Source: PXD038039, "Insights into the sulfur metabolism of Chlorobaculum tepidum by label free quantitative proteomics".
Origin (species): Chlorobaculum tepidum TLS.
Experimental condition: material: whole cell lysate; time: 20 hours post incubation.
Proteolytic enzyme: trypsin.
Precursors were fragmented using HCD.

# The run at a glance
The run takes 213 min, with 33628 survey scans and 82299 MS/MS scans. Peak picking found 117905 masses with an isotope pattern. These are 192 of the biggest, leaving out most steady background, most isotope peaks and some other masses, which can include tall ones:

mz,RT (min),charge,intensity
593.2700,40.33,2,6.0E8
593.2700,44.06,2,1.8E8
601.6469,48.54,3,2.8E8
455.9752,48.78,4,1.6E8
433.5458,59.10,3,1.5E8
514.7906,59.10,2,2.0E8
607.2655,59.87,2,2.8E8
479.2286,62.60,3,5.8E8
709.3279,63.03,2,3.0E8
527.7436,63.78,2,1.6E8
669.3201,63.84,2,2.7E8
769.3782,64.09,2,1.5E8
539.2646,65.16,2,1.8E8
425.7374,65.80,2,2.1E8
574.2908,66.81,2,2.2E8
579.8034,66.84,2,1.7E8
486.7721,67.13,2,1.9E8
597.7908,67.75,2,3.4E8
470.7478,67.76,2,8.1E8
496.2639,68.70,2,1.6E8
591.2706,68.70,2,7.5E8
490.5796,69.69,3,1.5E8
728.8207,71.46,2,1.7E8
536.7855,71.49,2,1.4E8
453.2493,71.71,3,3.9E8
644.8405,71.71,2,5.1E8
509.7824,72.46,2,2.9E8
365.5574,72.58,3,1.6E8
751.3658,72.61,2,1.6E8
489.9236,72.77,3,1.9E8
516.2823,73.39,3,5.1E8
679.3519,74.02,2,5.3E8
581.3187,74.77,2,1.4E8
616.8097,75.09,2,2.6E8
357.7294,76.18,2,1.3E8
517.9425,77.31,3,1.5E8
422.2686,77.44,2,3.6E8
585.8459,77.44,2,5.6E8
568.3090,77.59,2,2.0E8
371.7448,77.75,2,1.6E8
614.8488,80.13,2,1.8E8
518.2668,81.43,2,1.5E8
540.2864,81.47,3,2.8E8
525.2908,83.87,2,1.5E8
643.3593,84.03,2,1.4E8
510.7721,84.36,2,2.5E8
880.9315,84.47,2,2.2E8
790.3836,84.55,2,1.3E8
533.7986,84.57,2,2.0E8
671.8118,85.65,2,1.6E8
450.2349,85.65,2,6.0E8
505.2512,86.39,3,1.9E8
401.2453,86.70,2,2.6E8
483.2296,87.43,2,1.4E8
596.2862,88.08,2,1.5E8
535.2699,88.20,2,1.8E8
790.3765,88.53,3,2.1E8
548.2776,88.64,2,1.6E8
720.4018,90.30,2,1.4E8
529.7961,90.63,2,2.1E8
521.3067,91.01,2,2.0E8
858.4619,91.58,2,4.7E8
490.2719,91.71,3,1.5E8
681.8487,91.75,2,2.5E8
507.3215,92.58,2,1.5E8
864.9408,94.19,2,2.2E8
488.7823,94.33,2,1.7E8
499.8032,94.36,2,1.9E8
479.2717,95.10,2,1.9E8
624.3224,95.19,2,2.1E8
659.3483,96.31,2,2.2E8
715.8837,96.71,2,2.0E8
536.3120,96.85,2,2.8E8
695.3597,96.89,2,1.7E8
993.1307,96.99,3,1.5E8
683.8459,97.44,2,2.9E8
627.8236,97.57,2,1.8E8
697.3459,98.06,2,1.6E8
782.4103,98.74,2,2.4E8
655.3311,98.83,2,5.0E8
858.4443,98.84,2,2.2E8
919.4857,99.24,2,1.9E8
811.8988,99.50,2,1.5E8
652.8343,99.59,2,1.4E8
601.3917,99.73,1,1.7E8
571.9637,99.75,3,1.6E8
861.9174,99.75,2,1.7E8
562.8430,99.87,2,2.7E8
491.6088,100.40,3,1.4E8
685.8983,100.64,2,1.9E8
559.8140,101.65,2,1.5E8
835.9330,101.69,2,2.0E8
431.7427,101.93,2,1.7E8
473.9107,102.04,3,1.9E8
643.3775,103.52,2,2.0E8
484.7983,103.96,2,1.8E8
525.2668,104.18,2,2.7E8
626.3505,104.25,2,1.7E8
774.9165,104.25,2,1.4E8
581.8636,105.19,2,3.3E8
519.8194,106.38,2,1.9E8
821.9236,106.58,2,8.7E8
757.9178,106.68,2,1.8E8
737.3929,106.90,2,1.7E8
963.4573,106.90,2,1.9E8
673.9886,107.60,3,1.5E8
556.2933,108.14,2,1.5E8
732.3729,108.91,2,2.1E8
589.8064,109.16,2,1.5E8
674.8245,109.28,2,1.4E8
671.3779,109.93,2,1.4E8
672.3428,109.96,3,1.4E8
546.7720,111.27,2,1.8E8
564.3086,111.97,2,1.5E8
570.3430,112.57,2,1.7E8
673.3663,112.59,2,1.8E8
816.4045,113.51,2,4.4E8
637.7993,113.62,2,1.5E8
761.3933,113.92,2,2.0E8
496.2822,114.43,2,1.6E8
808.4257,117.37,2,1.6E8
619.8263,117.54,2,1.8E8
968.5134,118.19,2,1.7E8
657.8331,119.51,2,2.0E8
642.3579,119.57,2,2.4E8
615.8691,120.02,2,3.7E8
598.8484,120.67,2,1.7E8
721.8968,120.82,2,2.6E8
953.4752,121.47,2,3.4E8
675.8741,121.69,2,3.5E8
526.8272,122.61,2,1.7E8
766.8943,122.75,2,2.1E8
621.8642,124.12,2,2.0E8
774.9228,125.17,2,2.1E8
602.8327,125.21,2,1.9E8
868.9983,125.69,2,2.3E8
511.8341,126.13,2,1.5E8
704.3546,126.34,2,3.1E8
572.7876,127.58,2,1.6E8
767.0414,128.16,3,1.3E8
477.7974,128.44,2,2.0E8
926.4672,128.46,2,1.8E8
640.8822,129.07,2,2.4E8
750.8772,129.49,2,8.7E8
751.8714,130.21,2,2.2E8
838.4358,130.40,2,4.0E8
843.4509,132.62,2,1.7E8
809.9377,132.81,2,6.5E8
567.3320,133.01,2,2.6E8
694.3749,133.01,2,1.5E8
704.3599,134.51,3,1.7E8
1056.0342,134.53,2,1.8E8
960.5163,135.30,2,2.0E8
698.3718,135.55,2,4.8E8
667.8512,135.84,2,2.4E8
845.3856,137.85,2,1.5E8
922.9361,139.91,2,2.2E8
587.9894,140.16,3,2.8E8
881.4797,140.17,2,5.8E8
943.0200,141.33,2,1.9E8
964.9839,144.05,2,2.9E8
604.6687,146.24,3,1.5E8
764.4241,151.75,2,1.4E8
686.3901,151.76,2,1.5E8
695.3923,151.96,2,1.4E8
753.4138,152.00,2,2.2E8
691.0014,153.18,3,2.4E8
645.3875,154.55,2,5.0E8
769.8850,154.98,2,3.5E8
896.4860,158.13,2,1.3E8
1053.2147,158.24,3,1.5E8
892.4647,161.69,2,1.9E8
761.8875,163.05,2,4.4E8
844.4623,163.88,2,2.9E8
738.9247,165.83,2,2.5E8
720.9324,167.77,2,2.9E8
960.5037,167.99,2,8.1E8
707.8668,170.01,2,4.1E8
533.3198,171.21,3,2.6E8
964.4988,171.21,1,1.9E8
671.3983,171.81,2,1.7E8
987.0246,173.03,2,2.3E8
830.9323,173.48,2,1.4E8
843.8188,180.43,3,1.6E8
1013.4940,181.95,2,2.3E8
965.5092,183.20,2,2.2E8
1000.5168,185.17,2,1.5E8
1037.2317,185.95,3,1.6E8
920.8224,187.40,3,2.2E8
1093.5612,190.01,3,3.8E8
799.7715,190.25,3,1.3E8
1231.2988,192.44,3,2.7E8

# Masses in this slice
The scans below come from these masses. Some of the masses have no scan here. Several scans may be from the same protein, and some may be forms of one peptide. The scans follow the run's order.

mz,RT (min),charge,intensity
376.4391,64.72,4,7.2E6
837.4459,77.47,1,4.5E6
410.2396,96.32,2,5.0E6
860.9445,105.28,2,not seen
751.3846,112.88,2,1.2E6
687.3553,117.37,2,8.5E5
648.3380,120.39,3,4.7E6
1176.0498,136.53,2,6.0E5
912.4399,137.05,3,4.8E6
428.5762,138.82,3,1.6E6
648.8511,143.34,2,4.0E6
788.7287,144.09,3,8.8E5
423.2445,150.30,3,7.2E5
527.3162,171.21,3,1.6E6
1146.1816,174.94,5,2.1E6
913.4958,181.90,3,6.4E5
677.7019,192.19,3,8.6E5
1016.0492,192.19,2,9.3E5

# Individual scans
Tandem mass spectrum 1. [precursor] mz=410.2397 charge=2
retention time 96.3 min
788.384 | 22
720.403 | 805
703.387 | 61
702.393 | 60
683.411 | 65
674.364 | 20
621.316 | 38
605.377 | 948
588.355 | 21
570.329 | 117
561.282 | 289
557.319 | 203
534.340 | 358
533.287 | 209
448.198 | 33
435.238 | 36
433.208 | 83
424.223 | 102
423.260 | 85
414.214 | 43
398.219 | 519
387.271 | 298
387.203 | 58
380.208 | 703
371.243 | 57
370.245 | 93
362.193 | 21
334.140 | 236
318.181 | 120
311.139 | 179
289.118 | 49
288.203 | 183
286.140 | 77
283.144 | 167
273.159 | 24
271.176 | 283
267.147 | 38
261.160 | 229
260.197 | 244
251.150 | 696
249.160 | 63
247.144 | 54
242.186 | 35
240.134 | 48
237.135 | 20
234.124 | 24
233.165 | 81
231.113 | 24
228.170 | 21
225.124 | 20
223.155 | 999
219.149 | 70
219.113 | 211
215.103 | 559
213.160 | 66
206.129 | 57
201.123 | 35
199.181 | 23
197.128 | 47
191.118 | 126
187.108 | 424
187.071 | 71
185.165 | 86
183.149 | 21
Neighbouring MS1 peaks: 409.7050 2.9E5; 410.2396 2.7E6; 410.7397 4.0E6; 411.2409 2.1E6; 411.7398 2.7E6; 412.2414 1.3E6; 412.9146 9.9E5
Labelled peaks: 187.108 (a(2)), 215.103 (b(2)), 271.176 (y(2)-NH3), 286.140 (b(3)), 288.203 (y(2)), 318.181 (int AFV), 334.140 (int DAF), 370.245 (y(3)-NH3), 387.271 (y(3)), 433.208 (b(4)), 534.340 (y(4)), 588.355 (y(5)-NH3), 605.377 (y(5)), 702.393 (y(6)-H2O), 720.403 (y(6))
Sequences that fit:
1. VDAFVLR (prob. 0.99)

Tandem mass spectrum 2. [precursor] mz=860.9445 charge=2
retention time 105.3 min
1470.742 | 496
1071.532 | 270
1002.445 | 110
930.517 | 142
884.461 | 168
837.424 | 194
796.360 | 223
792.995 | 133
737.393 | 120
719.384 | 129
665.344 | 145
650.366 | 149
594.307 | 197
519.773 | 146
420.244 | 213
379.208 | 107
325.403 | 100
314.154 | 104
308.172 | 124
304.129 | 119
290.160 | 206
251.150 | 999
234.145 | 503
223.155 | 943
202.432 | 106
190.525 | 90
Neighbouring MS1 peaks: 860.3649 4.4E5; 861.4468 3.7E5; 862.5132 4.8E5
Labelled peaks: 223.155 (a(2)), 234.145 (y(2)), 251.150 (b(2)), 290.160 (b(3)-H2O), 308.172 (b(3)), 379.208 (b(4)), 420.244 (y(4)), 519.773 (b(11)-H2O^2), 594.307 (y(6)), 650.366 (b(7)), 665.344 (y(7)), 719.384 (b(8)-H2O), 737.393 (b(8)), 837.424 (y(9)), 884.461 (b(9)), 1071.532 (y(11)), 1470.742 (y(16))
Sequences that fit:
1. HLGAGTLSFTAASSSVSK (prob. 0.99)

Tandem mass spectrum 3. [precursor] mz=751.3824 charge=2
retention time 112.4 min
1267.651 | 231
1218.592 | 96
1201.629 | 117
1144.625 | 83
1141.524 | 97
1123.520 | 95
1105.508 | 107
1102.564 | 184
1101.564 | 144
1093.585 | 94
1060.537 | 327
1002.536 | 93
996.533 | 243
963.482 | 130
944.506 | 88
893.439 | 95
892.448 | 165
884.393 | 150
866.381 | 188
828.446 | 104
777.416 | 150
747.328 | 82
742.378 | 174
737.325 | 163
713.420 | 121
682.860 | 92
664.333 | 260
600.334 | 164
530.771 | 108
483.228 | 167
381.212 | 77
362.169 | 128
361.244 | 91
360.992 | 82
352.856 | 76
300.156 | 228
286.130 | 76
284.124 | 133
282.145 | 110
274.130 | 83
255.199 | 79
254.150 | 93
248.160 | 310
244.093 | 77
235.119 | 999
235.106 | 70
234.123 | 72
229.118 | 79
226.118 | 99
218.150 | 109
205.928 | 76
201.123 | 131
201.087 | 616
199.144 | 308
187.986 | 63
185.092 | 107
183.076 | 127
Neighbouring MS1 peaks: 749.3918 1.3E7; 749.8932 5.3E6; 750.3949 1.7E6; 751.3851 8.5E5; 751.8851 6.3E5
Labelled peaks: 235.119 (b(2)), 248.160 (y(2)), 361.244 (y(3)), 483.228 (b(10)-H2O^2), 682.860 (y(14)^2), 737.325 (b(8)), 742.378 (p-H2O^2), 866.381 (b(9)-H2O), 884.393 (b(9)), 1093.585 (y(11)), 1123.520 (b(12)-H2O), 1141.524 (b(12)), 1267.651 (y(13))
Sequences that fit:
1. HPSSGAAEFVASITK (prob. 0.85)

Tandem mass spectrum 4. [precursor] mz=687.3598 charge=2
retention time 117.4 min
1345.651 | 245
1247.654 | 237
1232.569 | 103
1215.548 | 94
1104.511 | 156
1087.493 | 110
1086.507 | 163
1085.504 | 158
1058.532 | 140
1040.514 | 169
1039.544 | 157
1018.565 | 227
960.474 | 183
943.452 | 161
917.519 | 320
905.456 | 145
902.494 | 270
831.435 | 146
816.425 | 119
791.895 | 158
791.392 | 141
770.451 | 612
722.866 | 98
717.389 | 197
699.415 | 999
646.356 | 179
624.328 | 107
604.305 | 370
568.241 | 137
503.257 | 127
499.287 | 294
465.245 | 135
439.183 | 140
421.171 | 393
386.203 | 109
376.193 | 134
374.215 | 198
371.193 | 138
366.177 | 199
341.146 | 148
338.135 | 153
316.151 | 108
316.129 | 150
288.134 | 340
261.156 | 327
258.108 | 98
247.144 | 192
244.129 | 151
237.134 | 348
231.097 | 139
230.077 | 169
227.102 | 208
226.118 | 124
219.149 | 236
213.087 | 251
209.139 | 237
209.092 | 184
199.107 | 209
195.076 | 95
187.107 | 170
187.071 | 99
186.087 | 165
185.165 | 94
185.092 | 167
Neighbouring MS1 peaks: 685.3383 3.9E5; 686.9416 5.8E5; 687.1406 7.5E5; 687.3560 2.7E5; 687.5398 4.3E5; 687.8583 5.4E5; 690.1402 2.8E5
Labelled peaks: 199.107 (a(2)), 209.092 (b(2)-H2O), 227.102 (b(2)), 338.135 (b(3)-H2O), 376.193 (y(3)), 439.183 (b(4)-H2O), 699.415 (y(6)), 770.451 (y(7)), 917.519 (y(8)), 1018.565 (y(9))
Sequences that fit:
1. EPETFAPLLSNR (prob. 0.99)
Likely interfering peptide: KQEIFSTAADNQTSVEVHVLQGERPMASDNK, 5+, precursor 686.74. Ions: 261.156 (y(2)), 386.203 (b(3)), 499.287 (b(4)), 646.356 (b(5)), 1104.511 (y(10)), 1232.569 (y(11)), 1345.651 (y(12))

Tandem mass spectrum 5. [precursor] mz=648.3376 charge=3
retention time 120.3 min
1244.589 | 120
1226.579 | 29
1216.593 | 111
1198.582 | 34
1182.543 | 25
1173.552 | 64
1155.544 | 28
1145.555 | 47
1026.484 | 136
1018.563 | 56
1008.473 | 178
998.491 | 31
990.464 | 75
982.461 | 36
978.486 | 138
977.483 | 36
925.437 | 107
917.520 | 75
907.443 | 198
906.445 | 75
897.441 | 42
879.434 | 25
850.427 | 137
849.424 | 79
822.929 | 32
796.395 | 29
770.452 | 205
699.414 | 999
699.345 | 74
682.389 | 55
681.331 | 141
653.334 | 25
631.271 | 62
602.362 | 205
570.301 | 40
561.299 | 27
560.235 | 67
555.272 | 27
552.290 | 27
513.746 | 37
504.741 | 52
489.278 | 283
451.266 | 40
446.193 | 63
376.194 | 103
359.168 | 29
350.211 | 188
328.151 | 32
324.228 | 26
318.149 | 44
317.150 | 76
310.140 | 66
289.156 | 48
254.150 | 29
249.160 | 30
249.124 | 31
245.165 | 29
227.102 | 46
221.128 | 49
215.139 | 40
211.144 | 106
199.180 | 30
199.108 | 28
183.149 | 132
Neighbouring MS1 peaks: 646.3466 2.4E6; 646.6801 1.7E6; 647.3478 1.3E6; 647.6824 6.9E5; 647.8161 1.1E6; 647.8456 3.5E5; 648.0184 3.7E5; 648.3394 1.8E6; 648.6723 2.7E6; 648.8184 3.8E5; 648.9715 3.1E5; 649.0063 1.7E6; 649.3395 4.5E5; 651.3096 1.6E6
Relative to scan 4, the neutral mass is about 569.29 Da heavier. The peaks in common include that scan's y(3), y(6), y(7), y(8) and y(9). Moved by the same mass: that scan's b(2) to 796.395 (b(7) here).
Labelled peaks: 183.149 (int PL-CO), 199.108 (int EP-CO), 211.144 (int PL), 221.128 (int TF-CO), 227.102 (int EP), 249.124 (int TF), 310.140 (int PET-H2O), 324.228 (int PLL), 328.151 (int PET), 350.211 (y(6)^2), 359.168 (y(3)-NH3), 376.194 (y(3)), 489.278 (y(4)), 504.741 (b(9)-H2O^2), 513.746 (b(9)^2), 552.290 (b(5)-H2O), 570.301 (b(5)), 602.362 (y(5)), 681.331 (b(6)-H2O), 682.389 (y(6)-NH3), 699.345 (b(6)), 699.414 (y(6)), 770.452 (y(7)), 796.395 (b(7)), 897.441 (a(8)), 917.520 (y(8)), 925.437 (b(8)), 998.491 (a(9)), 1008.473 (b(9)-H2O), 1018.563 (y(9)), 1026.484 (b(9)), 1145.555 (a(10)), 1155.544 (b(10)-H2O), 1173.552 (b(10)), 1216.593 (a(11)), 1226.579 (b(11)-H2O), 1244.589 (b(11))
Sequences that fit:
1. EGLNREPETFAPLLSNR (prob. 0.99)
Likely interfering peptide: LGM[Oxidation]AGPWDLYR, 2+, precursor 647.82. Ions: 318.149 (b(3)), 451.266 (y(3)), 849.424 (y(6)), 906.445 (y(7)), 977.483 (y(8))

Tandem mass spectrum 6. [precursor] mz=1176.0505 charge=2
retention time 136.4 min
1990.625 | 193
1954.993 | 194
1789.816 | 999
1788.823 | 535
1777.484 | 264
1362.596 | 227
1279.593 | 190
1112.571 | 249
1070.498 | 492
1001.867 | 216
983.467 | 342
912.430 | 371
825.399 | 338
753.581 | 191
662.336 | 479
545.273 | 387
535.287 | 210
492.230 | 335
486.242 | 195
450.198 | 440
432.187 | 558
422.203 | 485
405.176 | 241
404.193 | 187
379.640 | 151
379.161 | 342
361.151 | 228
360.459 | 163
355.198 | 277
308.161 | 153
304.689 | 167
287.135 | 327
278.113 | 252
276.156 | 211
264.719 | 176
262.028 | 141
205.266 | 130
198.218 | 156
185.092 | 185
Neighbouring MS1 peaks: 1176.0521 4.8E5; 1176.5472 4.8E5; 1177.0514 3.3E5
Labelled peaks: 185.092 (int PS), 276.156 (y(2)), 278.113 (int GGY), 287.135 (b(4)), 379.161 (int TGGY), 422.203 (a(5)), 432.187 (b(5)-H2O), 450.198 (b(5)), 492.230 (y(4)), 545.273 (b(6)-H2O), 662.336 (y(6)), 825.399 (y(7)), 912.430 (y(8)), 983.467 (y(9)), 1070.498 (y(10)), 1362.596 (y(12)), 1788.823 (y(16)), 1789.816 (y(16) 13C)
Sequences that fit:
1. ATGGYIPSLEEYSASYGLTDEK (prob. 0.99)

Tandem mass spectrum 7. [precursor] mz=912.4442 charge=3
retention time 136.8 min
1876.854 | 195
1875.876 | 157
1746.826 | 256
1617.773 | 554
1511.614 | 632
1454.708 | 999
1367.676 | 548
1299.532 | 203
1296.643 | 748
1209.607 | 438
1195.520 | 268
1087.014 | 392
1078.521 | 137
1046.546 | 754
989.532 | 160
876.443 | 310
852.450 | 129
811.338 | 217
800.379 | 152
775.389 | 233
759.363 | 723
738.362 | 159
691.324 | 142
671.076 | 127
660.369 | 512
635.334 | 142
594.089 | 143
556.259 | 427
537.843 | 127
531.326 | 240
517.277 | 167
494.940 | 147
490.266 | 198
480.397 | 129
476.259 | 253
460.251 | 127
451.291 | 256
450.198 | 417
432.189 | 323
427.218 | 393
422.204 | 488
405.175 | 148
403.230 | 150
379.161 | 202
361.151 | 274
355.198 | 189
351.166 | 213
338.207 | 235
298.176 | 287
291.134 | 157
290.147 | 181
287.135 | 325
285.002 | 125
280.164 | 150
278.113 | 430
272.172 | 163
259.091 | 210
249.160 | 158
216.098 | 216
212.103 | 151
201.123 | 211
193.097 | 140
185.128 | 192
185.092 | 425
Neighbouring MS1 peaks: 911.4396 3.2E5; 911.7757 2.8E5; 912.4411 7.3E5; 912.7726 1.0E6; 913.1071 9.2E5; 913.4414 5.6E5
Compared with scan 6, the neutral mass is about 384.22 Da heavier. Shared peaks include scan 6's b(4) and b(5). Moved by the same mass: that scan's y(2) to 660.369 (y(5) here), y(4) to 876.443 (y(7) here), y(6) to 1046.546 (y(9) here), y(7) to 1209.607 (y(10) here), y(8) to 1296.643 (y(11) here).
Labelled peaks: 185.092 (int PS), 201.123 (int SL), 212.103 (b(3)-H2O), 216.098 (int TGG), 259.091 (int EE), 278.113 (int GGY), 280.164 (int IPS-H2O), 287.135 (b(4)), 290.147 (y(2)), 298.176 (int IPS), 379.161 (int TGGY), 403.230 (y(3)), 422.204 (a(5)), 427.218 (int PSLE), 432.189 (b(5)-H2O), 450.198 (b(5)), 531.326 (y(4)), 556.259 (int PSLEE), 660.369 (y(5)), 775.389 (y(6)), 800.379 (y(14)-H2O^2), 876.443 (y(7)), 989.532 (y(8)), 1046.546 (y(9)), 1078.521 (y(19)-NH3^2), 1087.014 (y(19)^2), 1209.607 (y(10)), 1296.643 (y(11)), 1367.676 (y(12)), 1454.708 (y(13)), 1617.773 (y(14)), 1746.826 (y(15)), 1875.876 (y(16))
Sequences that fit:
1. ATGGYIPSLEEYSASYGLTDEKLDR (prob. 0.99)

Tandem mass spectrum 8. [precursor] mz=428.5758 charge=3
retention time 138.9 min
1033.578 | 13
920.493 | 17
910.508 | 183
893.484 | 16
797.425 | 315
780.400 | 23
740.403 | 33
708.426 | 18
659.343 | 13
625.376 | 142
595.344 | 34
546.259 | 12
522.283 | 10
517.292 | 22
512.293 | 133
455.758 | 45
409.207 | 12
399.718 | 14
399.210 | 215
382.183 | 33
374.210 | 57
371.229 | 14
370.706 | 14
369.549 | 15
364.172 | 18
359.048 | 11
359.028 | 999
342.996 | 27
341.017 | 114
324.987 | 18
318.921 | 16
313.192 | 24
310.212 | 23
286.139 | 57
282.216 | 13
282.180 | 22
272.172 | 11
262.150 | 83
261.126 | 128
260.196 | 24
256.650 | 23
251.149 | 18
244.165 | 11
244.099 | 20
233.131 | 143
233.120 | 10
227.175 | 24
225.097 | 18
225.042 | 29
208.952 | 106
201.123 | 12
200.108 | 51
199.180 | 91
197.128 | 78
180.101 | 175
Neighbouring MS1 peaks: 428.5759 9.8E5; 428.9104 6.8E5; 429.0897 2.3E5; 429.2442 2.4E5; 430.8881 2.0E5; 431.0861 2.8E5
Labelled peaks: 197.128 (b(2)-CH4SO), 199.180 (int IL-CO), 200.108 (y(3)^2), 225.097 (int HS), 227.175 (int IL), 233.131 (a(2)), 251.149 (int LH), 256.650 (y(4)^2), 261.126 (b(2)), 262.150 (y(2)), 286.139 (int LGD), 310.212 (b(3)-CH4SO), 313.192 (y(5)^2), 370.706 (y(6)^2), 374.210 (b(3)), 382.183 (y(3)-NH3), 399.210 (y(3)), 455.758 (y(8)^2), 512.293 (y(4)), 595.344 (b(6)-CH4SO), 625.376 (y(5)), 659.343 (b(6)), 708.426 (b(7)-CH4SO), 740.403 (y(6)), 780.400 (y(7)-NH3), 797.425 (y(7)), 893.484 (y(8)-NH3), 910.508 (y(8))
Sequences that fit:
1. IM[Oxidation]ILGDILHSR (prob. 0.99)

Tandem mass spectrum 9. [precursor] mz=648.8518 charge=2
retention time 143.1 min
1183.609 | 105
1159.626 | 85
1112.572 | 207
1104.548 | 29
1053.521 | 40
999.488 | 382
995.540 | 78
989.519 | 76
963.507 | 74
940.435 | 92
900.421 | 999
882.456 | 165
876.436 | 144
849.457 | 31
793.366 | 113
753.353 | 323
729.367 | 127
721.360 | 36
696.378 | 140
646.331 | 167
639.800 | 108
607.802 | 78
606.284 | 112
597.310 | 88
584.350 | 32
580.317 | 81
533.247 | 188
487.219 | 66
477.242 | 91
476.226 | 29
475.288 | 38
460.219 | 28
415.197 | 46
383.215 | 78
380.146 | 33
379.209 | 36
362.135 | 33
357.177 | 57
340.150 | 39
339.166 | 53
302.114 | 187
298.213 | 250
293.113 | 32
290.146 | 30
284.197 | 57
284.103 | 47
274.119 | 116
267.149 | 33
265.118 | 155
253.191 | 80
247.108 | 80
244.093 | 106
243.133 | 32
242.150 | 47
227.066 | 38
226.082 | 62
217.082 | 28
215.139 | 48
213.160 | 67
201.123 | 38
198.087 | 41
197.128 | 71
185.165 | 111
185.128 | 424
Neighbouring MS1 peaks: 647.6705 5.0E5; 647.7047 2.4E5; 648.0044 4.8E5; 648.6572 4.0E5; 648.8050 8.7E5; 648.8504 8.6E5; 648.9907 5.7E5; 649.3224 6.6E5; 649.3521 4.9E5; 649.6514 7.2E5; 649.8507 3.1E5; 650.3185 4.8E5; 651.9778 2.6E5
Labelled peaks: 185.128 (b(2)), 185.165 (int LV-CO), 213.160 (int LV), 284.197 (int ALV), 298.213 (b(3)), 460.219 (y(4)-NH3), 477.242 (y(4)), 606.284 (y(5)), 753.353 (y(6)), 900.421 (y(7)), 999.488 (y(8)), 1112.572 (y(9)), 1183.609 (y(10))
Sequences that fit:
1. IALVFFENSTR (prob. 0.99)
Likely interfering peptide: QDLFM[Oxidation]LGWDR, 2+, precursor 648.81. Ions: 244.093 (b(2)), 290.146 (y(2)), 357.177 (b(3)), 476.226 (y(3)), 533.247 (y(4)), 646.331 (y(5)), 793.366 (y(6)), 940.435 (y(7)), 1053.521 (y(8))

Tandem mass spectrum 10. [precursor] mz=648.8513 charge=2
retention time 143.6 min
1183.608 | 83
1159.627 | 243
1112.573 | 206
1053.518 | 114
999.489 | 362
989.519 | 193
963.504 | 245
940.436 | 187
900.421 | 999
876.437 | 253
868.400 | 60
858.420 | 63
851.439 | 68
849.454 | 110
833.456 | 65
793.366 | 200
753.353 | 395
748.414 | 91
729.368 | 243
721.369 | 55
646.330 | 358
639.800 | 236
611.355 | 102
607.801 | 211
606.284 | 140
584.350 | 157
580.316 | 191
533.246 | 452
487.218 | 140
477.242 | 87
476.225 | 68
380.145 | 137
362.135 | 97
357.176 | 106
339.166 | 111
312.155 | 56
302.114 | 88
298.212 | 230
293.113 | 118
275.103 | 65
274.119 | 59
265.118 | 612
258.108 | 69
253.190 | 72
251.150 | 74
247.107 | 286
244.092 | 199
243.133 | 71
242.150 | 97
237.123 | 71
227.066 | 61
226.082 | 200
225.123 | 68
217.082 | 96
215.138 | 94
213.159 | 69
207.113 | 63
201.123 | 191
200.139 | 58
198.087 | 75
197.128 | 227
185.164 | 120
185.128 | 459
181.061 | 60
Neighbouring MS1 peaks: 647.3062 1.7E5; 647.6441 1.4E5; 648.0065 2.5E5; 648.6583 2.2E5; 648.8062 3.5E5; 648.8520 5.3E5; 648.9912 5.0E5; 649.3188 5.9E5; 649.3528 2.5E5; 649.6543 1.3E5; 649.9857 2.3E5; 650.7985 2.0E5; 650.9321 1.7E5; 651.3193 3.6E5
Same precursor as scan 9. Shared peaks include scan 9's b(3), y(4), y(5), y(6), y(7), y(8), y(9) and y(10).
Labelled peaks: 185.128 (b(2)), 298.212 (b(3)), 477.242 (y(4)), 606.284 (y(5)), 753.353 (y(6)), 900.421 (y(7)), 999.489 (y(8)), 1112.573 (y(9)), 1183.608 (y(10))
Sequences that fit:
1. IALVFFENSTR (prob. 0.99)

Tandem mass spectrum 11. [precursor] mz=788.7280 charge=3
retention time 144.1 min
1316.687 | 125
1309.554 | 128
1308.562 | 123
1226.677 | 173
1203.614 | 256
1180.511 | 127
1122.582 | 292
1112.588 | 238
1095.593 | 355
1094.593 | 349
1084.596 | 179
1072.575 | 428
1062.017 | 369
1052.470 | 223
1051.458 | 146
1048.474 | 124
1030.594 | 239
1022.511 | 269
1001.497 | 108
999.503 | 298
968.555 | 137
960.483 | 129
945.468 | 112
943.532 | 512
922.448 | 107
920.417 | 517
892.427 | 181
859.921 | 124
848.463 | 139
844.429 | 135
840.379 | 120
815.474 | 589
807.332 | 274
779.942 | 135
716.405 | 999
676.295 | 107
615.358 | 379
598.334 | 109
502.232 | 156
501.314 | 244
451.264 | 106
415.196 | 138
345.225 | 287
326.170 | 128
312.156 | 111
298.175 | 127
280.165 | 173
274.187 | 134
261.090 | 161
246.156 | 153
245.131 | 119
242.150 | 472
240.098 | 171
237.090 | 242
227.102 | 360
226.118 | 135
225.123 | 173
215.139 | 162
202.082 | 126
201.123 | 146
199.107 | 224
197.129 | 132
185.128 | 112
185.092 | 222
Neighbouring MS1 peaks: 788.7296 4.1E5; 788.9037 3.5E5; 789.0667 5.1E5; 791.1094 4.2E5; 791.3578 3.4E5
Labelled peaks: 225.123 (b(2)-NH3), 242.150 (b(2)), 274.187 (y(2)), 345.225 (y(3)), 415.196 (int PPGY), 501.314 (y(5)), 502.232 (int LMEQ), 598.334 (y(6)-NH3), 615.358 (y(6)), 716.405 (y(7)), 815.474 (y(8)), 943.532 (y(9)), 1048.474 (b(10)), 1062.017 (y(20)^2), 1072.575 (y(10)), 1203.614 (y(11)), 1316.687 (y(12))
Sequences that fit:
1. IQPPGYSSSMLMEQVTNGVAVR (prob. 0.99)

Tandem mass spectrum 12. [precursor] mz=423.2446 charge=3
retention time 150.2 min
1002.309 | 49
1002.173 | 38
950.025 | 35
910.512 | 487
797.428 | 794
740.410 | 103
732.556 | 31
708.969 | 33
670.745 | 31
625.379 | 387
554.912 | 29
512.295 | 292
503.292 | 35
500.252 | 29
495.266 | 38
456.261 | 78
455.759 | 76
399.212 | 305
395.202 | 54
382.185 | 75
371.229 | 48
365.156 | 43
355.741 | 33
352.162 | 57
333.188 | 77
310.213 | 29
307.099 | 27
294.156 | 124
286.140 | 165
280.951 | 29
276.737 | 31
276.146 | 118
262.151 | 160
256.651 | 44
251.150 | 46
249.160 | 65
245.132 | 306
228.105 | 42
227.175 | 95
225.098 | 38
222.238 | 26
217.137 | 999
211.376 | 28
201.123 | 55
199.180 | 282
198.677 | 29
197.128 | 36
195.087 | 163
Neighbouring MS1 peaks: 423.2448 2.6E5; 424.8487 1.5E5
Compared with scan 8, the neutral mass is about 15.99 Da lighter. Recurring here: scan 8's y(3), y(4), y(4)^2, y(5), y(6), y(7), y(8) and y(8)^2. Moved by the same mass: scan 8's b(2) to 245.132.
Labelled peaks: 199.180 (int IL-CO), 217.137 (a(2)), 225.098 (int HS), 227.175 (int IL), 245.132 (b(2)), 251.150 (int LH), 256.651 (y(4)^2), 262.151 (y(2)), 286.140 (int LGD), 382.185 (y(3)-NH3), 399.212 (y(3)), 455.759 (y(8)^2), 456.261 (y(8)^2 13C), 495.266 (y(4)-NH3), 503.292 (y(9)-H2O^2), 512.295 (y(4)), 625.379 (y(5)), 740.410 (y(6)), 797.428 (y(7)), 910.512 (y(8))
Sequences that fit:
1. IMILGDILHSR (prob. 0.99)

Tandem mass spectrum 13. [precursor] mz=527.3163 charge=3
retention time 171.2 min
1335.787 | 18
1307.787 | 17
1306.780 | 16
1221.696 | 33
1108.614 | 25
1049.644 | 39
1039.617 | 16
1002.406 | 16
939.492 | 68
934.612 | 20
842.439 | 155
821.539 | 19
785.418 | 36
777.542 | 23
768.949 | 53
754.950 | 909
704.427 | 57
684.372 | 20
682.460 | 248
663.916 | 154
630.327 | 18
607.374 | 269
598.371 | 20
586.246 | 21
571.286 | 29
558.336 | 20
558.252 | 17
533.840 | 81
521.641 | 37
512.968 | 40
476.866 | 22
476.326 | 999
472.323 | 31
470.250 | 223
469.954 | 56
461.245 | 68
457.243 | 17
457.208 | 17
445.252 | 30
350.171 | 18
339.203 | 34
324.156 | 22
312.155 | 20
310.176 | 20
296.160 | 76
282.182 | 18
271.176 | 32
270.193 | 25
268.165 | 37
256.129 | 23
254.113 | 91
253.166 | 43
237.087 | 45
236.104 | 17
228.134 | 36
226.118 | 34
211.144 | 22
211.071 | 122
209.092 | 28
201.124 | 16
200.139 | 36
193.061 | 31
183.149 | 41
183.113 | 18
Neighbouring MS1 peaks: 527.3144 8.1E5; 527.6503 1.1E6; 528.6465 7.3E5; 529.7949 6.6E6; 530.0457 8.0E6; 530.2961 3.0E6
Labelled peaks: no assignments
Sequences that fit: no confident match

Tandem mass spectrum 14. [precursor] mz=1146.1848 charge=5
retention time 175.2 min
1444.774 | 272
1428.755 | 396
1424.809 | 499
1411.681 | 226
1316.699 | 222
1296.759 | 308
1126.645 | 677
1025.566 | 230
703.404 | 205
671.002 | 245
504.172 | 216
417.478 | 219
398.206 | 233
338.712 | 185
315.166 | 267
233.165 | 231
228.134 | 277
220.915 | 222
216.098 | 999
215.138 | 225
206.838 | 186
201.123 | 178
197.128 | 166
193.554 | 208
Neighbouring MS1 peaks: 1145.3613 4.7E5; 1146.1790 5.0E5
Labelled peaks: no assignments
Sequences that fit: unidentified

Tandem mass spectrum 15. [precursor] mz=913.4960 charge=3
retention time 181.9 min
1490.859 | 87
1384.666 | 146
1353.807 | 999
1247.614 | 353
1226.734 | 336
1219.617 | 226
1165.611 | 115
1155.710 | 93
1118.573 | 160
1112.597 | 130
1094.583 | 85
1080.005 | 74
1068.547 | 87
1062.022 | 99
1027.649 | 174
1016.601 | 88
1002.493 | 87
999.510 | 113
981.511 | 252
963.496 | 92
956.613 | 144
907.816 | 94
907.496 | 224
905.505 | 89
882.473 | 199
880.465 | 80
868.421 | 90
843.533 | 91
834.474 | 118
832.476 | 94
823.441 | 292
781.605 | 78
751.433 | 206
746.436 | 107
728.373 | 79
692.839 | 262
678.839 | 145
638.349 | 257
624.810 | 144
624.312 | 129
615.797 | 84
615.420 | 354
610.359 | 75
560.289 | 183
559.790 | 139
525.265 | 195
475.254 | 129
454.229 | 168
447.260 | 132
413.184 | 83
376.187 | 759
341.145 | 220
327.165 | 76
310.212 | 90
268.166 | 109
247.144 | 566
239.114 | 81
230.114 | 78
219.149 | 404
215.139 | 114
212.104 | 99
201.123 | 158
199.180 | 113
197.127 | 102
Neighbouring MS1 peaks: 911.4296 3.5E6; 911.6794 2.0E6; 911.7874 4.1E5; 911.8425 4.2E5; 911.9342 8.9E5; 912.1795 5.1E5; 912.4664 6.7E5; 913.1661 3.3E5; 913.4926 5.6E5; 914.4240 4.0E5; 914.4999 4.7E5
Labelled peaks: 310.212 (int PVI), 327.165 (int PTQ), 559.790 (b(11)^2), 560.289 (b(11)^2 13C), 615.420 (y(5)), 615.797 (b(12)-NH3^2), 624.312 (b(12)^2), 624.810 (b(12)^2 13C), 692.839 (b(13)^2), 823.441 (b(8)), 843.533 (y(7)), 880.465 (b(9)), 907.496 (p-NH3^3), 956.613 (y(8)), 963.496 (b(10)-H2O), 981.511 (b(10)), 1027.649 (y(9)), 1118.573 (b(11)), 1155.710 (y(10)), 1219.617 (a(12)), 1247.614 (b(12)), 1353.807 (y(12)), 1384.666 (b(13)), 1490.859 (y(13))
Sequences that fit:
1. RPVINAGDGTHEHPTQALLDLLTLR selected as M+1 (prob. 0.90)

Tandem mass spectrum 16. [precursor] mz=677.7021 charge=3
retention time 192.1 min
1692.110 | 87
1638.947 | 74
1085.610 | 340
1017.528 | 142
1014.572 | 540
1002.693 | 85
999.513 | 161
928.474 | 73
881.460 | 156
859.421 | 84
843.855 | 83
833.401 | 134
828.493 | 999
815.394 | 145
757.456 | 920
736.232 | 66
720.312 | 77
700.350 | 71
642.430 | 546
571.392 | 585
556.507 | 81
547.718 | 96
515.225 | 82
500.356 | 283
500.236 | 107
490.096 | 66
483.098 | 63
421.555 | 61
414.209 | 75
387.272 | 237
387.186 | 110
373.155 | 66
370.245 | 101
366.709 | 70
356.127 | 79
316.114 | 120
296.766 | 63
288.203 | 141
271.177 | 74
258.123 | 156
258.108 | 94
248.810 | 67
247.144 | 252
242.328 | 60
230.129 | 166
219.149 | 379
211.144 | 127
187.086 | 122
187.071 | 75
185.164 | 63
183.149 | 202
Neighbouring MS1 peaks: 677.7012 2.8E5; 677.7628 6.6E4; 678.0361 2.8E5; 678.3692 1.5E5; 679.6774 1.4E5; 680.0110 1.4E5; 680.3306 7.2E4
Labelled peaks: 187.071 (int AD), 219.149 (a(2)), 230.129 (int AW-CO), 247.144 (b(2)), 258.108 (int ADA), 258.123 (int AW), 271.177 (y(2)-NH3), 288.203 (y(2)), 316.114 (int DEA), 370.245 (y(3)-NH3), 387.186 (int TGID), 387.272 (y(3)), 500.356 (y(4)), 571.392 (y(5)), 642.430 (y(6)), 757.456 (y(7)), 815.394 (b(8)-H2O), 828.493 (y(8)), 833.401 (b(8)), 928.474 (b(9)-H2O), 999.513 (b(10)-H2O), 1014.572 (y(9)), 1017.528 (b(10)), 1085.610 (y(10))
Sequences that fit:
1. VFTGIDEALAWADAAIVLR (prob. 0.99)

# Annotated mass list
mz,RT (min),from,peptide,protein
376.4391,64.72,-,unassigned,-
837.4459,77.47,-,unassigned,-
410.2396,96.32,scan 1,VDAFVLR,pyrB
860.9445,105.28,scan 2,HLGAGTLSFTAASSSVSK,pyrB
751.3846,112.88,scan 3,HPSSGAAEFVASITK,pyrB
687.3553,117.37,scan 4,EPETFAPLLSNR,pyrB
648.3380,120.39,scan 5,EGLNREPETFAPLLSNR,pyrB
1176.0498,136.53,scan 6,ATGGYIPSLEEYSASYGLTDEK,pyrB
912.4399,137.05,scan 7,ATGGYIPSLEEYSASYGLTDEKLDR,pyrB
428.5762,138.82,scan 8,IM[Oxidation]ILGDILHSR,pyrB
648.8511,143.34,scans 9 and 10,IALVFFENSTR,pyrB
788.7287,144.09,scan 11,IQPPGYSSSMLMEQVTNGVAVR,pyrB
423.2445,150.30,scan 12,IMILGDILHSR,pyrB
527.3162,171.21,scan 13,unassigned,-
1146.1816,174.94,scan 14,unassigned,-
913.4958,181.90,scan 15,RPVINAGDGTHEHPTQALLDLLTLR selected as M+1,pyrB
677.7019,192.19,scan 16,VFTGIDEALAWADAAIVLR,pyrB
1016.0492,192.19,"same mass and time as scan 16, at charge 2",VFTGIDEALAWADAAIVLR,pyrB

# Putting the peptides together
- Scans 1, 2, 3, 4, 5, 6, 7, 8, 9, 10, 11, 12, 15 and 16: 12 peptides of Aspartate carbamoyltransferase catalytic subunit (pyrB, Q8KBI7). These scans cover residues 27-43, 45-55, 66-83, 99-145, 156-166, 202-220, 226-250 and 277-298 of its 308 residues.